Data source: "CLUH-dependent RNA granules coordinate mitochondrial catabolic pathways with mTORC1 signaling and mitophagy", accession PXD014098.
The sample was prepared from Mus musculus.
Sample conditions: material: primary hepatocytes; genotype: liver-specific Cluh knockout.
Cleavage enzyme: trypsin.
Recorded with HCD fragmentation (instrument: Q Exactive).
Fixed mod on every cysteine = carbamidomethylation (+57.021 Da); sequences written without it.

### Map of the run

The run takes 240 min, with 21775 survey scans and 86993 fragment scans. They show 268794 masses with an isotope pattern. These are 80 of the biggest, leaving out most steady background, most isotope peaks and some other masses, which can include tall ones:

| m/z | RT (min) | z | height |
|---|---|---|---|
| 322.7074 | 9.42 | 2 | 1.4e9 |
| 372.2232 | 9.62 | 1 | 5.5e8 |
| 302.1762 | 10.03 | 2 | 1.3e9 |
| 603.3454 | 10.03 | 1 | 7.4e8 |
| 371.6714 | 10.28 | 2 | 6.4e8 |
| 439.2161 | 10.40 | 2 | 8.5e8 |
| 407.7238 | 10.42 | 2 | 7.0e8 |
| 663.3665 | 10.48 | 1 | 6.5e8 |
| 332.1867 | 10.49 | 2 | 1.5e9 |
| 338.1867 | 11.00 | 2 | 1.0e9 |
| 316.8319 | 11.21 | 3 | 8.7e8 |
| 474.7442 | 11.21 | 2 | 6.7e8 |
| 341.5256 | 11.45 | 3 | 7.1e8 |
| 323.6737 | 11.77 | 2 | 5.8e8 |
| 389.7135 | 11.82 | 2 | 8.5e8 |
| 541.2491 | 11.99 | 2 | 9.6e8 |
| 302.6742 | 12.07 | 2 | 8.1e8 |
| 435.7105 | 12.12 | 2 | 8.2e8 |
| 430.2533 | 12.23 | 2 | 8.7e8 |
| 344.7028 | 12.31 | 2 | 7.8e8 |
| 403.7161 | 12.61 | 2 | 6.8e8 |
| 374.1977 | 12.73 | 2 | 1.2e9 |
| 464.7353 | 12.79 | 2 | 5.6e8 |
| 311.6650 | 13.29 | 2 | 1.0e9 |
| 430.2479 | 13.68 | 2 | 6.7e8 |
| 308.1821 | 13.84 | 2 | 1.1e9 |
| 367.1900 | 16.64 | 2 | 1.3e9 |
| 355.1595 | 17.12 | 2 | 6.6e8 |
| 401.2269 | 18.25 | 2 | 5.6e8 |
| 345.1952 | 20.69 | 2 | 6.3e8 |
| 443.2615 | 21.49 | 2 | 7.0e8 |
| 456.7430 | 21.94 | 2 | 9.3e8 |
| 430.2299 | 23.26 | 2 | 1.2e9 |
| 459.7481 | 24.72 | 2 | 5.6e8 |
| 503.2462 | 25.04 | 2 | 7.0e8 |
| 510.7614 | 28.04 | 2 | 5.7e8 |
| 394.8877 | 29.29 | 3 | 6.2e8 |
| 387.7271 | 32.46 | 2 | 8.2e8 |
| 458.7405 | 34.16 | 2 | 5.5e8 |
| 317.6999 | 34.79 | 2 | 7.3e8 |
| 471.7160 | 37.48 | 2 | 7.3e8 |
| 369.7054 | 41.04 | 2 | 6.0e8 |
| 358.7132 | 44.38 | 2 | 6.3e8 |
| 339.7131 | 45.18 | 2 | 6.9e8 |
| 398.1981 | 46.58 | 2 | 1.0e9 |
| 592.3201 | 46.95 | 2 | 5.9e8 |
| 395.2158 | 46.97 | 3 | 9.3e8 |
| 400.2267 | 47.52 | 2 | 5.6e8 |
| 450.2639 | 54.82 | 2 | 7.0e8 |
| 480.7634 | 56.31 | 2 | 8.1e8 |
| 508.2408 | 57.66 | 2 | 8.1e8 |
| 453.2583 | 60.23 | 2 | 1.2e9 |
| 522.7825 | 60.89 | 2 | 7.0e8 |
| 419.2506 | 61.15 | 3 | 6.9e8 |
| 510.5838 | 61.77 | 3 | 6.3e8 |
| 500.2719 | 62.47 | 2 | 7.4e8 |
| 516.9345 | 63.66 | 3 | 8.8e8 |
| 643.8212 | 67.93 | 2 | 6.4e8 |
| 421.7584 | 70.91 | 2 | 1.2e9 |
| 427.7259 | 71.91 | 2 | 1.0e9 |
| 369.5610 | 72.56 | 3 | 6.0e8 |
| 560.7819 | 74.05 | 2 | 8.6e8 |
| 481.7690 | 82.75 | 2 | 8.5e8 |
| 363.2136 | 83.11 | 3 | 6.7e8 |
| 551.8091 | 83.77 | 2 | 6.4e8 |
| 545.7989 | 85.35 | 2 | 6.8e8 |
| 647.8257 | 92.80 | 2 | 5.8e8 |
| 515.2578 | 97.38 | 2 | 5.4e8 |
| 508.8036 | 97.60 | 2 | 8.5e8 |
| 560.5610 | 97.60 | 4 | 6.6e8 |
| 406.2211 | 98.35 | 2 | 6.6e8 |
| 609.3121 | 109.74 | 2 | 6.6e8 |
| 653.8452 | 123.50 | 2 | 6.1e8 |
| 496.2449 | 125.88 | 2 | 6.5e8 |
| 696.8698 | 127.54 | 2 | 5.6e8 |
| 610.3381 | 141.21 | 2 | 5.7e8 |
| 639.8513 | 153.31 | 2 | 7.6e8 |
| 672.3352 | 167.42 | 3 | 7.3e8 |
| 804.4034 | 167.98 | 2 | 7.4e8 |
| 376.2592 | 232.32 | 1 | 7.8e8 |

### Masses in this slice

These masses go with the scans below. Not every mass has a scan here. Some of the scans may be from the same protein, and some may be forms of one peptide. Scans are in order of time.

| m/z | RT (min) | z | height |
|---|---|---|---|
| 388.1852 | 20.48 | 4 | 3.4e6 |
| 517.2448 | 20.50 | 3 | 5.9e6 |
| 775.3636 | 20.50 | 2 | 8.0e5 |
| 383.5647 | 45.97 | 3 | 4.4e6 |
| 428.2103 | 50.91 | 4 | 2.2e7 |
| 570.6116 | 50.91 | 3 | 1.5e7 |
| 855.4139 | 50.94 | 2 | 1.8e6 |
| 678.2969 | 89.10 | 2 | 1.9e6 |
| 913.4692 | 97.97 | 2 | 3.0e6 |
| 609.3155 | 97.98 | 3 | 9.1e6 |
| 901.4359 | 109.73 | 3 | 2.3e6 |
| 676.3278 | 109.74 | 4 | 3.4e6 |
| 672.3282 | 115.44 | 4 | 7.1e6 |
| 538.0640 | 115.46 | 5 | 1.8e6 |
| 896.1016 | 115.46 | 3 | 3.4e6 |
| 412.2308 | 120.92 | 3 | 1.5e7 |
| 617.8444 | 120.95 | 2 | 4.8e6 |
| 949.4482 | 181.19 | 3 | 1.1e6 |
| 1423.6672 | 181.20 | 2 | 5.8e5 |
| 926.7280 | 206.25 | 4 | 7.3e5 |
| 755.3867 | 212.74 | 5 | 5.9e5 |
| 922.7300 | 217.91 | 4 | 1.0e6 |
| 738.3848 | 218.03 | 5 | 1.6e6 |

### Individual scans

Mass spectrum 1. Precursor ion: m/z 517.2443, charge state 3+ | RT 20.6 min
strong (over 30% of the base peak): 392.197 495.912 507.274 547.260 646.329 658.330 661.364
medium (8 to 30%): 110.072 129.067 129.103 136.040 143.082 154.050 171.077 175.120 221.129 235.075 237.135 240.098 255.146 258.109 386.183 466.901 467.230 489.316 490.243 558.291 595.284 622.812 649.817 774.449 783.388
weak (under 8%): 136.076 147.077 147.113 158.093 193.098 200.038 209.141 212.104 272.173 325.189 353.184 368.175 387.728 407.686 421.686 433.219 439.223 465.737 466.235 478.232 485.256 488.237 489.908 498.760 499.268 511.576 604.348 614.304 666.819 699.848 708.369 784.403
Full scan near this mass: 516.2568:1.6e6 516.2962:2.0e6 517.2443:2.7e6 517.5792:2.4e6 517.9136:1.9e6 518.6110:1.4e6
Matched peaks:
175.120,y1 +R
467.230,y3 +YE
595.284,y4 +Q
708.369,y5 +L
558.291,y8^2 +NRH
622.812,y9^2 +E
658.330,y10^2 +A
439.223,y10^3
488.237,y11^3 +M[Oxidation]
235.075,b2 +SM[Oxidation]
421.686,b7^2
158.093,y1-NH3
614.304,y9-NH3^2
649.817,y10-NH3^2
171.077,b2-CH4SO
495.912,prec-CH4SO^3
110.072,imm(H)
136.076,imm(Y)
Rank 1: SM[Oxidation]AENRHLQYER
Conf.: 99%
Source protein: Thiol S-methyltransferase TMT1B (Tmt1b, Q9DD20)

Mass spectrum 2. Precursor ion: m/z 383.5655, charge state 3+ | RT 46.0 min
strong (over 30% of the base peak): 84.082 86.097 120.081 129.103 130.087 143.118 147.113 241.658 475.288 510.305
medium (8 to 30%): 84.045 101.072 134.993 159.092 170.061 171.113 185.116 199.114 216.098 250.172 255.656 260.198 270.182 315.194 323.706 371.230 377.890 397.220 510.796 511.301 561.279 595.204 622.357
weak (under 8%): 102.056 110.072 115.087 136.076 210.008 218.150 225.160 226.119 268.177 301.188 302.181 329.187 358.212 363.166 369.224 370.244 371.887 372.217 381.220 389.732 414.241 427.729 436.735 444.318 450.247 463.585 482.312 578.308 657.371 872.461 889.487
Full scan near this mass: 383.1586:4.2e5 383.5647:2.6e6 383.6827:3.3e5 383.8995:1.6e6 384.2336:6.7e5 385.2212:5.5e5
Matched peaks:
147.113,y1 +K
260.198,y2 +I
475.288,y4 +SQ
622.357,y5 +F
510.796,y8^2 +REL
381.220,b6^2
889.487,b7 +Q
129.103,y1-H2O
130.087,y1-NH3
370.244,y3-H2O
371.230,y3-NH3
268.177,b2-NH3
397.220,b3-NH3
199.114,b3-NH3^2
510.305,b4-NH3
255.656,b4-NH3^2
657.371,b5-NH3
329.187,b5-NH3^2
372.217,b6-H2O^2
872.461,b7-NH3
436.735,b7-NH3^2
377.890,prec-NH3^3
216.098,int(SQ)
363.166,int(FSQ)
84.045,imm(E-H2O)
84.082,imm(K-NH3)
86.097,imm(L/I)
101.072,imm(Q)
102.056,imm(E)
120.081,imm(F)
511.301,y8^2 13C
Rank 1: KRELFSQIK
Conf.: 99%
Source protein: Thiol S-methyltransferase TMT1B (Tmt1b, Q9DD20)

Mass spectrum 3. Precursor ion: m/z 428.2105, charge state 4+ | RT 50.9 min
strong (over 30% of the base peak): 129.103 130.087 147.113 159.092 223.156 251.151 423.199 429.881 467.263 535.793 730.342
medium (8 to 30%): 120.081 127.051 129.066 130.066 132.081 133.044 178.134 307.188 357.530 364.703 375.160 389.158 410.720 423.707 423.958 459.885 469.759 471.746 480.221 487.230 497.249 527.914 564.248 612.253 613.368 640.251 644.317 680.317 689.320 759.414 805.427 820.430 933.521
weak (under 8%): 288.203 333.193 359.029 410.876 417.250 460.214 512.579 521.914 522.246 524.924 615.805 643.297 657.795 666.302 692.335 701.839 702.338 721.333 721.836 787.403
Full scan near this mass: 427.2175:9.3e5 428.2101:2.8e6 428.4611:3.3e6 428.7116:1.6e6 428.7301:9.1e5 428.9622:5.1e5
Matched peaks:
147.113,y1 +K
333.193,y2 +W
820.430,y6
410.720,y6^2
933.521,y7 +L
467.263,y7^2
535.793,y8^2 +H
357.530,y8^3
615.805,y9^2 +C
410.876,y9^3
644.317,y10^2 +G
429.881,y10^3
701.839,y11^2 +D
730.342,y12^2 +G
487.230,y12^3
524.924,y13^3 +I
251.151,b2 +HI
423.199,b4 +GD
480.221,b5 +G
640.251,b6 +C
389.158,b7^2 +H
689.320,b12^2
459.885,b12^3
521.914,b13^3 +W
129.103,y1-H2O
130.087,y1-NH3
721.333,y12-H2O^2
721.836,y12-NH3^2
680.317,b12-H2O^2
223.156,a2
612.253,a6
423.707,prec-H2O^4
423.958,prec-NH3^4
133.044,imm(C(cam))
159.092,imm(W)
522.246,b13^3 13C
702.338,y11^2 13C
Rank 1: HIGDGCHLTRETWK
Conf.: 99%
Source protein: Thiol S-methyltransferase TMT1B (Tmt1b, Q9DD20)

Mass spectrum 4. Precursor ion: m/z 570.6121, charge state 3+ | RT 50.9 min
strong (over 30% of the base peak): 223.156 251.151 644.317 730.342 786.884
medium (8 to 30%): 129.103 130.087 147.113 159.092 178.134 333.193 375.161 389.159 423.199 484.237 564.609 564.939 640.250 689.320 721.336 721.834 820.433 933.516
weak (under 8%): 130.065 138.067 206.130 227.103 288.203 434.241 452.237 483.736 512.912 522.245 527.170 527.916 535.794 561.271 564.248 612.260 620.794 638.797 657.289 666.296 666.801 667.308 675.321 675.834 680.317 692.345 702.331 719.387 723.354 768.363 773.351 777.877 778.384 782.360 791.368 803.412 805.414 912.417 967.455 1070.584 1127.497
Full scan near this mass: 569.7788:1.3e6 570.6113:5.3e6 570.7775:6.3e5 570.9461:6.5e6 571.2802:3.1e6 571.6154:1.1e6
Same neutral mass as scan 3, at another charge and at about the same time. Shared peaks include scan 3's b12^2, y1, y2, y6, y7, y8^2, y10^2 and y12^2.
Matched peaks:
147.113,y1 +K
333.193,y2 +W
434.241,y3 +T
719.387,y5 +RE
820.433,y6 +T
933.516,y7 +L
1070.584,y8 +H
535.794,y8^2
644.317,y10^2 +GC
730.342,y12^2 +GD
786.884,y13^2 +I
251.151,b2 +HI
423.199,b4 +GD
640.250,b6 +GC
389.159,b7^2 +H
638.797,b11^2
689.320,b12^2 +T
782.360,b13^2 +W
129.103,y1-H2O
130.087,y1-NH3
803.412,y6-NH3
721.336,y12-H2O^2
721.834,y12-NH3^2
777.877,y13-H2O^2
680.317,b12-H2O^2
773.351,b13-H2O^2
223.156,a2
612.260,a6
564.609,prec-H2O^3
564.939,prec-NH3^3
159.092,imm(W)
778.384,y13-H2O^2 13C
Rank 1: HIGDGCHLTRETWK
Conf.: 99%
Source protein: Thiol S-methyltransferase TMT1B (Tmt1b, Q9DD20)

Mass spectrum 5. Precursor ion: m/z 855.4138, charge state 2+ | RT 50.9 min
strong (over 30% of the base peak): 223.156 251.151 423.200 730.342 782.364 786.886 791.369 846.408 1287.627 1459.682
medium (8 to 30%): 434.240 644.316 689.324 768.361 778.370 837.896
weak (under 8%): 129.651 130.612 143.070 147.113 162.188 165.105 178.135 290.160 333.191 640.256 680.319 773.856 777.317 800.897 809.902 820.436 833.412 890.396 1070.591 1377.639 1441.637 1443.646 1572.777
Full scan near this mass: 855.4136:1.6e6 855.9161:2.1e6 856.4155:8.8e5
Same neutral mass as scan 3, at another charge and at about the same time. The peaks in common include scan 3's b4, b6, b12^2, y1, y2, y6, y10^2 and y12^2.
Matched peaks:
147.113,y1 +K
333.191,y2 +W
434.240,y3 +T
820.436,y6 +TRE
1070.591,y8 +HL
1287.627,y10 +GC
644.316,y10^2
1459.682,y12 +GD
730.342,y12^2
1572.777,y13 +I
786.886,y13^2
251.151,b2 +HI
423.200,b4 +GD
640.256,b6 +GC
777.317,b7 +H
890.396,b8 +L
1377.639,b12
689.324,b12^2
782.364,b13^2 +W
778.370,y13-NH3^2
290.160,b3-H2O
680.319,b12-H2O^2
773.856,b13-NH3^2
223.156,a2
846.408,prec-H2O^2
Rank 1: HIGDGCHLTRETWK
Conf.: 99%
Source protein: Thiol S-methyltransferase TMT1B (Tmt1b, Q9DD20)

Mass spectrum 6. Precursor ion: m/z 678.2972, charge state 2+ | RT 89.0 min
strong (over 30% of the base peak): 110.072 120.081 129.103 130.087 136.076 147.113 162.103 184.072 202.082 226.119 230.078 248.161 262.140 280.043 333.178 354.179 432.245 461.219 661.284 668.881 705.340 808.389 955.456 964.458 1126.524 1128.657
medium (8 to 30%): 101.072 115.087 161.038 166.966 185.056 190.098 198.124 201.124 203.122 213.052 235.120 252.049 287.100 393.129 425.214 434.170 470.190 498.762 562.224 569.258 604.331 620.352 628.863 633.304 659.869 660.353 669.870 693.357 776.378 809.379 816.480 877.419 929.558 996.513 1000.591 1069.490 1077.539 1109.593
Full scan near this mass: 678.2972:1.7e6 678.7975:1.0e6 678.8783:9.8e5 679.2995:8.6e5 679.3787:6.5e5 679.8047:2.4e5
Matched peaks:
147.113,y1 +K
262.140,y2 +D
333.178,y3 +A
432.245,y4 +V
693.357,y6 +NF
808.389,y7 +D
955.456,y8 +F
1069.490,y9 +N
1126.524,y10 +G
230.078,b2 +ND
287.100,b3 +G
129.103,y1-H2O
130.087,y1-NH3
213.052,b2-NH3
202.082,a2
434.170,int(DGNF)
120.081,imm(F)
Rank 1: NDGNFDNFVADK
Conf.: 99%
Source protein: Protein disulfide-isomerase A4 (Pdia4, P08003)

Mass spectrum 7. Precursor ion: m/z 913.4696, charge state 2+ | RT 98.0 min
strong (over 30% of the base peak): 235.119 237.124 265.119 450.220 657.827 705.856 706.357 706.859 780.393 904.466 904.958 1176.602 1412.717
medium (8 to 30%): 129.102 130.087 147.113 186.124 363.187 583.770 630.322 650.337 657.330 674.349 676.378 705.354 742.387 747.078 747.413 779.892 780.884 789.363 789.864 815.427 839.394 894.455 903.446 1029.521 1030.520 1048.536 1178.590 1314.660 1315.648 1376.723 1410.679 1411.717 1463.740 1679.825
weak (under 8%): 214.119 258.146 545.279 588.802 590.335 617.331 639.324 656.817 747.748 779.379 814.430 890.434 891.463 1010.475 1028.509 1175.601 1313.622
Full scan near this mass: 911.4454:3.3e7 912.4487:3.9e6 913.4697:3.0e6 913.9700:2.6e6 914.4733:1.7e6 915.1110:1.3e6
Matched peaks:
147.113,y1 +K
363.187,y3 +SE
450.220,y4 +S
650.337,y6 +TV
891.463,y8 +LQ
742.387,y13^2
214.119,b2 +NV
1048.536,b9
1176.602,b10 +Q
588.802,b10^2
639.324,b11^2 +T
1376.723,b12 +V
1463.740,b13 +S
1679.825,b15 +SE
129.102,y1-H2O
130.087,y1-NH3
258.146,y2-H2O
1030.520,b9-H2O
630.322,b11-H2O^2
186.124,a2
904.466,prec-H2O^2
904.958,prec-NH3^2
Rank 1: NVESTRTFLQTVSSEK
Conf.: 99%
Source protein: Large ribosomal subunit protein mL53 (Mrpl53, Q9D1H8)

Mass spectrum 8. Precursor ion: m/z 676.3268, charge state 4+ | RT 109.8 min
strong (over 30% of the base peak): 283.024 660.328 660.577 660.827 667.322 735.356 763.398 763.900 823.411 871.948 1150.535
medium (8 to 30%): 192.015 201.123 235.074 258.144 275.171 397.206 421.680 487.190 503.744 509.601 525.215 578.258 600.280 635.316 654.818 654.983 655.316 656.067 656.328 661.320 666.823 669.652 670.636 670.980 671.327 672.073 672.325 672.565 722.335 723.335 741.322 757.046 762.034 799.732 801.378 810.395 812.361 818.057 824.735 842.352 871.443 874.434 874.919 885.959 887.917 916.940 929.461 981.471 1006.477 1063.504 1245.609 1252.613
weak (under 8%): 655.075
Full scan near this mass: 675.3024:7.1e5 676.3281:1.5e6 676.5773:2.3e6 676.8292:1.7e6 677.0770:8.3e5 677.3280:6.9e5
Relative to scan 1, this peptide measures about 1152.57 Da heavier. The peaks in common include scan 1's b2 and b7^2. Moved by the same mass, divided by the ion's charge: that scan's y10^3 to 823.411 (y20^3 here).
Matched peaks:
578.258,y5
741.322,y6 +Y
812.361,y7 +A
810.395,y13^2
874.434,y14^2 +Q
799.732,y19^3
823.411,y20^3 +A
235.074,b2 +SM[Oxidation]
842.352,b7
421.680,b7^2
981.471,b16^2
801.378,y13-H2O^2
887.917,b14-NH3^2
660.328,prec-CH4SO^4
672.073,prec-NH3^4
660.577,prec-CH4SO^4 13C
660.827,prec-CH4SO^4 13C2
672.325,prec-NH3^4 13C
Rank 1: SM[Oxidation]AENRHLQYERFIVAYGENMK
Conf.: 90%
Source protein: Thiol S-methyltransferase TMT1B (Tmt1b, Q9DD20)

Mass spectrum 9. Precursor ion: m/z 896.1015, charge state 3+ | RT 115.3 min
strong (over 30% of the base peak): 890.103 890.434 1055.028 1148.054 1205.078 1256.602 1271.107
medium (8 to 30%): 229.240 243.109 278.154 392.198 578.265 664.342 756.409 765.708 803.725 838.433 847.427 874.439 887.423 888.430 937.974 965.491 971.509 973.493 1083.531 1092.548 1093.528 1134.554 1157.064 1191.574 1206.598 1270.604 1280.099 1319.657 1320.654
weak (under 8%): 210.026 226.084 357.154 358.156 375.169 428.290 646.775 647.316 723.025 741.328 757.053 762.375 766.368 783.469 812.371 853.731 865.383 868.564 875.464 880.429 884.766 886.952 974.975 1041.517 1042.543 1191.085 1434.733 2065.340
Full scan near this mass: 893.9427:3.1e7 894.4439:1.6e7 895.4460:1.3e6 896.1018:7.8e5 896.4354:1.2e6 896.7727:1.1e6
Relative to scan 8, the neutral mass is about 16.00 Da lighter. The peaks in common include scan 8's y5, y6, y7 and y14^2. Moved by the same mass, divided by the ion's charge: that scan's b16^2 to 973.493.
Matched peaks:
278.154,y2 +MK
392.198,y3 +N
578.265,y5 +GE
741.328,y6 +Y
812.371,y7 +A
664.342,y11^2
874.439,y14^2 +QYE
1134.554,y18^2
888.430,b14^2
937.974,b15^2 +V
973.493,b16^2 +A
1055.028,b17^2 +Y
1083.531,b18^2 +G
1148.054,b19^2 +E
1205.078,b20^2 +N
1270.604,b21^2 +M
375.169,y3-NH3
890.103,prec-H2O^3
890.434,prec-NH3^3
1271.107,b21^2 13C
Rank 1: SMAENRHLQYERFIVAYGENMK
Conf.: 99%
Source protein: Thiol S-methyltransferase TMT1B (Tmt1b, Q9DD20)

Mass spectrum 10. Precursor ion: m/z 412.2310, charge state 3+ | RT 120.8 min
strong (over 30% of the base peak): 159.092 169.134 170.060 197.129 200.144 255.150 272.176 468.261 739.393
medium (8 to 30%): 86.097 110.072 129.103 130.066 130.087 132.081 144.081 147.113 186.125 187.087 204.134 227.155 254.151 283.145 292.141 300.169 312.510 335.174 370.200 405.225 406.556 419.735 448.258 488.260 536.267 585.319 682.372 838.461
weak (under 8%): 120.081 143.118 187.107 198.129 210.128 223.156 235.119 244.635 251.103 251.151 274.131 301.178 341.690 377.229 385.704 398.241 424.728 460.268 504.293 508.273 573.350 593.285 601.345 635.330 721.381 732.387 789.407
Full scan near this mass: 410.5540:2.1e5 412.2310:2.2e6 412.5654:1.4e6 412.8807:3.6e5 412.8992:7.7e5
Matched peaks:
147.113,y1 +K
204.134,y2 +G
335.174,y3 +M
448.258,y4 +I
585.319,y5 +H
682.372,y6 +P
341.690,y6^2
739.393,y7 +G
370.200,y7^2
838.461,y8 +V
419.735,y8^2
468.261,y9^2 +P
312.510,y9^3
300.169,b2 +WL
129.103,y1-H2O
130.087,y1-NH3
186.125,y2-H2O
187.107,y2-NH3
272.176,a2
406.556,prec-NH3^3
169.134,int(PV-CO)
197.129,int(PV)
223.156,int(HI-CO)
235.119,int(PH)
251.151,int(HI)
254.151,int(PVG)
292.141,int(GPH)
405.225,int(GPHI)
488.260,int(PVGPH)
536.267,int(PHIMG)
601.345,int(PVGPHI)
86.097,imm(L/I)
110.072,imm(H)
159.092,imm(W)
Rank 1: WLPVGPHIMGK
Conf.: 99%
Source protein: Thiol S-methyltransferase TMT1B (Tmt1b, Q9DD20)

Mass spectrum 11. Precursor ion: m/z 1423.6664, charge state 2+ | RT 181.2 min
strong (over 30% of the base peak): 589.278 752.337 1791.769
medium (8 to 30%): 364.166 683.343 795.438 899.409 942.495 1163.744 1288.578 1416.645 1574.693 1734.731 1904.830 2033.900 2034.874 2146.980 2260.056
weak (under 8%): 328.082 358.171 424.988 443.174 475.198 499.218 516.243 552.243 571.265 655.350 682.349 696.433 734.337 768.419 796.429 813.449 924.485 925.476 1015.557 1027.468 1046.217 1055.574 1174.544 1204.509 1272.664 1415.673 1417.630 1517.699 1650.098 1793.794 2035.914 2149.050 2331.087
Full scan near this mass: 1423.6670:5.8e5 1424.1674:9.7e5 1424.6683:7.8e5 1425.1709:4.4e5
Matched peaks:
364.166,y3 +GCK
589.278,y5 +PQ
752.337,y6 +Y
899.409,y7 +F
1027.468,y8 +Q
1174.544,y9 +F
1288.578,y10 +N
1416.645,y12 +GA
1517.699,y13 +T
1574.693,y14 +G
1734.731,y15 +C
1791.769,y16 +G
1904.830,y17 +L
2033.900,y18 +E
2146.980,y19 +L
2260.056,y20 +L
2331.087,y21 +A
516.243,b6
813.449,b9 +ALL
942.495,b10 +E
1055.574,b11 +L
475.198,y4-NH3
499.218,b6-NH3
682.349,b8-H2O
683.343,b8-NH3
795.438,b9-H2O
796.429,b9-NH3
924.485,b10-H2O
925.476,b10-NH3
358.171,int(SGNV)
443.174,int(PQGC)
Rank 1: GTSGNVALLELGCGTGANFQFYPQGCK
Conf.: 99%
Source protein: Thiol S-methyltransferase TMT1B (Tmt1b, Q9DD20)

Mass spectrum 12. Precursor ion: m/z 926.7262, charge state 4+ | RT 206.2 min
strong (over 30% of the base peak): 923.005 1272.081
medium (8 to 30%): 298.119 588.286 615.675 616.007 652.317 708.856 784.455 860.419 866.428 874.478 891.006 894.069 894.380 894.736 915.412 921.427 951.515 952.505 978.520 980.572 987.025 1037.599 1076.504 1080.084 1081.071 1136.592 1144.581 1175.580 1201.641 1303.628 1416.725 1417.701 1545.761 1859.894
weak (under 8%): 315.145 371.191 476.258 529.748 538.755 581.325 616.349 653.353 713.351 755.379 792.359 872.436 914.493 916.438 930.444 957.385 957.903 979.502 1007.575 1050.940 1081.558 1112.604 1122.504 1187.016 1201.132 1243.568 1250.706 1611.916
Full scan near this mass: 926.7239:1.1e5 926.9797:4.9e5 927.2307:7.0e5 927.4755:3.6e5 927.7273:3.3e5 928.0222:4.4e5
Matched peaks:
755.379,y7
951.515,y9 +PV
476.258,y9^2
874.478,y15^2
923.005,y16^2 +P
615.675,y16^3
987.025,y17^2 +Q
1080.084,y18^2 +W
1144.581,y19^2 +E
1201.132,y20^2 +L
713.351,b6
860.419,b7 +F
1076.504,b9 +SE
538.755,b9^2
1175.580,b10 +V
588.286,b10^2
1303.628,b11 +Q
652.317,b11^2
1416.725,b12 +L
708.856,b12^2
1545.761,b13 +E
866.428,b14^2 +W
1859.894,b15 +Q
930.444,b15^2
891.006,y16-CH4SO^2
914.493,y16-NH3^2
978.520,y17-NH3^2
529.748,b9-H2O^2
921.427,b15-H2O^2
315.145,int(WQ)
371.191,int(QLE)
616.007,y16^3 13C
1201.641,y20^2 13C
Rank 1: DIERAQFSEVQLEWQPPPFRWLPVGPHIM[Oxidation]GK
Conf.: 90%
Source protein: Thiol S-methyltransferase TMT1B (Tmt1b, Q9DD20)

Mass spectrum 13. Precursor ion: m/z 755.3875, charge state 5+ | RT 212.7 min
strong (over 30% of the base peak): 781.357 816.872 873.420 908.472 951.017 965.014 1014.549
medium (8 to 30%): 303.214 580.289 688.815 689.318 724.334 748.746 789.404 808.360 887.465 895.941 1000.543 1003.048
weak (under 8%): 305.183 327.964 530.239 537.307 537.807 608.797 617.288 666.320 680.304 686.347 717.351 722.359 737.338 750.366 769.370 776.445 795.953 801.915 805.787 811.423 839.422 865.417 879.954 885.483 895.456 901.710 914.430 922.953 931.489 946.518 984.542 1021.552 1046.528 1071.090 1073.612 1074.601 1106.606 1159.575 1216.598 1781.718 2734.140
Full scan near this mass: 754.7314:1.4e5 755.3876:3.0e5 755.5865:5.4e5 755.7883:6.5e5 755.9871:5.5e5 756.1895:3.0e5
Matched peaks: -
Rank 1: unidentified

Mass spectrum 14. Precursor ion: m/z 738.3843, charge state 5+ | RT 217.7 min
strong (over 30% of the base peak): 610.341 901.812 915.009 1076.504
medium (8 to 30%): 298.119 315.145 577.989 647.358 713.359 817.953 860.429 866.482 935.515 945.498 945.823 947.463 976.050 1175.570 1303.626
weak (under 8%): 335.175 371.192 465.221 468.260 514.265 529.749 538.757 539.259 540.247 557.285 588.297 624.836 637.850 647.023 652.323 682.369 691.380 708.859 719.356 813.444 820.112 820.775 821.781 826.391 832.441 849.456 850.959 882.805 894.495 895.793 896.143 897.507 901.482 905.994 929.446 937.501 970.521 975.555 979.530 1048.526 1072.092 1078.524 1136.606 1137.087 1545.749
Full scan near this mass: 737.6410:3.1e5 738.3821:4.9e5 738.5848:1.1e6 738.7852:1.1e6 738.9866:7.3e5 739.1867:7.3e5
Relative to scan 12, the neutral mass is about 15.99 Da lighter. Shared peaks include that scan's b9, b9^2, b10, b10^2, b11, b11^2, b12^2 and b13. Moved by the same mass, divided by the ion's charge: scan 12's y9 to 935.515, y9^2 to 468.260, y15^2 to 866.482, y16^2 to 915.009, y16^3 to 610.341.
Matched peaks:
335.175,y3 +MGK
682.369,y6 +PHI
935.515,y9 +PVG
468.260,y9^2
817.953,y14^2
866.482,y15^2 +P
577.989,y15^3
915.009,y16^2 +P
610.341,y16^3
1072.092,y18^2 +WQ
1136.606,y19^2 +E
514.265,b4
713.359,b6 +AQ
860.429,b7 +F
947.463,b8 +S
1076.504,b9 +E
538.757,b9^2
1175.570,b10 +V
588.297,b10^2
1303.626,b11 +Q
652.323,b11^2
708.859,b12^2 +L
1545.749,b13 +E
970.521,y17-NH3^2
929.446,b8-H2O
465.221,b8-H2O^2
529.749,b9-H2O^2
315.145,int(WQ)
371.192,int(QLE)
539.259,b9^2 13C
Rank 1: DIERAQFSEVQLEWQPPPFRWLPVGPHIMGK
Conf.: 99%
Source protein: Thiol S-methyltransferase TMT1B (Tmt1b, Q9DD20)

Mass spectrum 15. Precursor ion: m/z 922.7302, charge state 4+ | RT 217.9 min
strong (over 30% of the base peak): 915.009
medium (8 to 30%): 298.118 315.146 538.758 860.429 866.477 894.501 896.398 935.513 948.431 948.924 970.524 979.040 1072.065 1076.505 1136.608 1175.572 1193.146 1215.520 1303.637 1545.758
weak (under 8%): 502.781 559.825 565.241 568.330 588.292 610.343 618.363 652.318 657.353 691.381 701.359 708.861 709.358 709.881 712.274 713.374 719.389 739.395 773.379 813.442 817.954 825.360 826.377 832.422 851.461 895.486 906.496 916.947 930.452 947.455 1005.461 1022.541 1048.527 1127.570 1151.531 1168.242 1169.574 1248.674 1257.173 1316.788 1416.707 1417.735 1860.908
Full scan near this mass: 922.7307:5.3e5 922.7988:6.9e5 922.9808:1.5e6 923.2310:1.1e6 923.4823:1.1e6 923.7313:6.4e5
The same neutral mass as scan 14, at another charge and at about the same time. Shared peaks include scan 14's b12^2, b13, y9, y14^2, y15^2, y16^2, y16^3 and y19^2.
Matched peaks:
739.395,y7
935.513,y9 +PV
817.954,y14^2
866.477,y15^2 +P
915.009,y16^2 +P
610.343,y16^3
979.040,y17^2 +Q
1072.065,y18^2 +W
1136.608,y19^2 +E
1193.146,y20^2 +L
1257.173,y21^2 +Q
860.429,b7
947.455,b8 +S
1076.505,b9 +E
538.758,b9^2
1175.572,b10 +V
588.292,b10^2
1303.637,b11 +Q
652.318,b11^2
1416.707,b12 +L
708.861,b12^2
1545.758,b13 +E
773.379,b13^2
930.452,b15^2 +WQ
906.496,y16-NH3^2
970.524,y17-NH3^2
1248.674,y21-NH3^2
315.146,int(WQ)
709.358,b12^2 13C
Rank 1: DIERAQFSEVQLEWQPPPFRWLPVGPHIMGK
Conf.: 90%
Source protein: Thiol S-methyltransferase TMT1B (Tmt1b, Q9DD20)

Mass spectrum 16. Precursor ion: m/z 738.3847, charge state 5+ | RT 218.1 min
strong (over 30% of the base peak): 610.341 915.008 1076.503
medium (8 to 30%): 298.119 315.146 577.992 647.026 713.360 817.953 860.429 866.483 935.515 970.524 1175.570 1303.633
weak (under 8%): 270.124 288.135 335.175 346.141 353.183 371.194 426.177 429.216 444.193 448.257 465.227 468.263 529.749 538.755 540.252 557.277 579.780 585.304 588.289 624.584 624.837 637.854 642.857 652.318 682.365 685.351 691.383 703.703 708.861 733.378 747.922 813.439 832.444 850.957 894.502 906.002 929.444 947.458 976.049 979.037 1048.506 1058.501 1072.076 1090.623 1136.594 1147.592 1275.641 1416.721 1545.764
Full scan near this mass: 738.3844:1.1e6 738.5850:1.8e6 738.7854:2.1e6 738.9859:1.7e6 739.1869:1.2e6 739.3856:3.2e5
Same precursor as scan 14 and at about the same time. Shared peaks include that scan's y9^2, y14^2, y15^2, y15^3, y16^2, y16^3, y18^2 and y19^2.
Matched peaks:
335.175,y3 +MGK
448.257,y4 +I
682.365,y6 +PH
935.515,y9 +PVG
468.263,y9^2
817.953,y14^2
866.483,y15^2 +P
577.992,y15^3
915.008,y16^2 +P
610.341,y16^3
979.037,y17^2 +Q
1072.076,y18^2 +W
1136.594,y19^2 +E
585.304,b5
713.360,b6 +Q
860.429,b7 +F
947.458,b8 +S
1076.503,b9 +E
538.755,b9^2
1175.570,b10 +V
588.289,b10^2
1303.633,b11 +Q
652.318,b11^2
1416.721,b12 +L
708.861,b12^2
1545.764,b13 +E
970.524,y17-NH3^2
929.444,b8-H2O
465.227,b8-H2O^2
1058.501,b9-H2O
529.749,b9-H2O^2
579.780,b10-NH3^2
1048.506,a9
1275.641,a11
315.146,int(WQ)
353.183,int(QLE-H2O)
371.194,int(QLE)
429.216,int(LEW)
557.277,int(QLEW)
Rank 1: DIERAQFSEVQLEWQPPPFRWLPVGPHIMGK
Conf.: 99%
Source protein: Thiol S-methyltransferase TMT1B (Tmt1b, Q9DD20)

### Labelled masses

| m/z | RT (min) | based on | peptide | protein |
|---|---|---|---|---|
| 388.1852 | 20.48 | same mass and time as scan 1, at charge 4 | SM[Oxidation]AENRHLQYER | Tmt1b |
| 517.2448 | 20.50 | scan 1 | SM[Oxidation]AENRHLQYER | Tmt1b |
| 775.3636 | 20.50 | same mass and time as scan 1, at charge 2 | SM[Oxidation]AENRHLQYER | Tmt1b |
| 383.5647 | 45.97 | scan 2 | KRELFSQIK | Tmt1b |
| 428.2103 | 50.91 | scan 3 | HIGDGCHLTRETWK | Tmt1b |
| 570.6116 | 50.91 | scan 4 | HIGDGCHLTRETWK | Tmt1b |
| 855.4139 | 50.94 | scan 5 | HIGDGCHLTRETWK | Tmt1b |
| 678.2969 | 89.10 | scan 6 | NDGNFDNFVADK | Pdia4 |
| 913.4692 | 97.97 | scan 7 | NVESTRTFLQTVSSEK | Mrpl53 |
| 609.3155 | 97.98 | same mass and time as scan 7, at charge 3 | NVESTRTFLQTVSSEK | Mrpl53 |
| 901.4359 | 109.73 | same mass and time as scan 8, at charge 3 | SM[Oxidation]AENRHLQYERFIVAYGENMK | Tmt1b |
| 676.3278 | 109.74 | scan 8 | SM[Oxidation]AENRHLQYERFIVAYGENMK | Tmt1b |
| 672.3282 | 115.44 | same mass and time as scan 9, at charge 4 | SMAENRHLQYERFIVAYGENMK | Tmt1b |
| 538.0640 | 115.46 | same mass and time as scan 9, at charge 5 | SMAENRHLQYERFIVAYGENMK | Tmt1b |
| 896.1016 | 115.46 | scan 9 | SMAENRHLQYERFIVAYGENMK | Tmt1b |
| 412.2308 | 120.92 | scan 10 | WLPVGPHIMGK | Tmt1b |
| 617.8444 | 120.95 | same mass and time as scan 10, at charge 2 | WLPVGPHIMGK | Tmt1b |
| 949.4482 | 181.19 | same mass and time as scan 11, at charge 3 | GTSGNVALLELGCGTGANFQFYPQGCK | Tmt1b |
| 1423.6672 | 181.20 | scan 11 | GTSGNVALLELGCGTGANFQFYPQGCK | Tmt1b |
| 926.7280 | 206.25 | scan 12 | DIERAQFSEVQLEWQPPPFRWLPVGPHIM[Oxidation]GK | Tmt1b |
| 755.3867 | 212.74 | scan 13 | unassigned | - |
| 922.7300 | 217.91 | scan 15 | DIERAQFSEVQLEWQPPPFRWLPVGPHIMGK | Tmt1b |
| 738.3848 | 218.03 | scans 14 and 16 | DIERAQFSEVQLEWQPPPFRWLPVGPHIMGK | Tmt1b |

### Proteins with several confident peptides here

- Scans 1, 2, 3, 4, 5, 8, 9, 10, 11, 12, 14, 15 and 16: 7 peptides of Thiol S-methyltransferase TMT1B (Tmt1b, Q9DD20). These scans cover residues 55-63, 67-93, 110-131 and 197-241 of its 244 residues.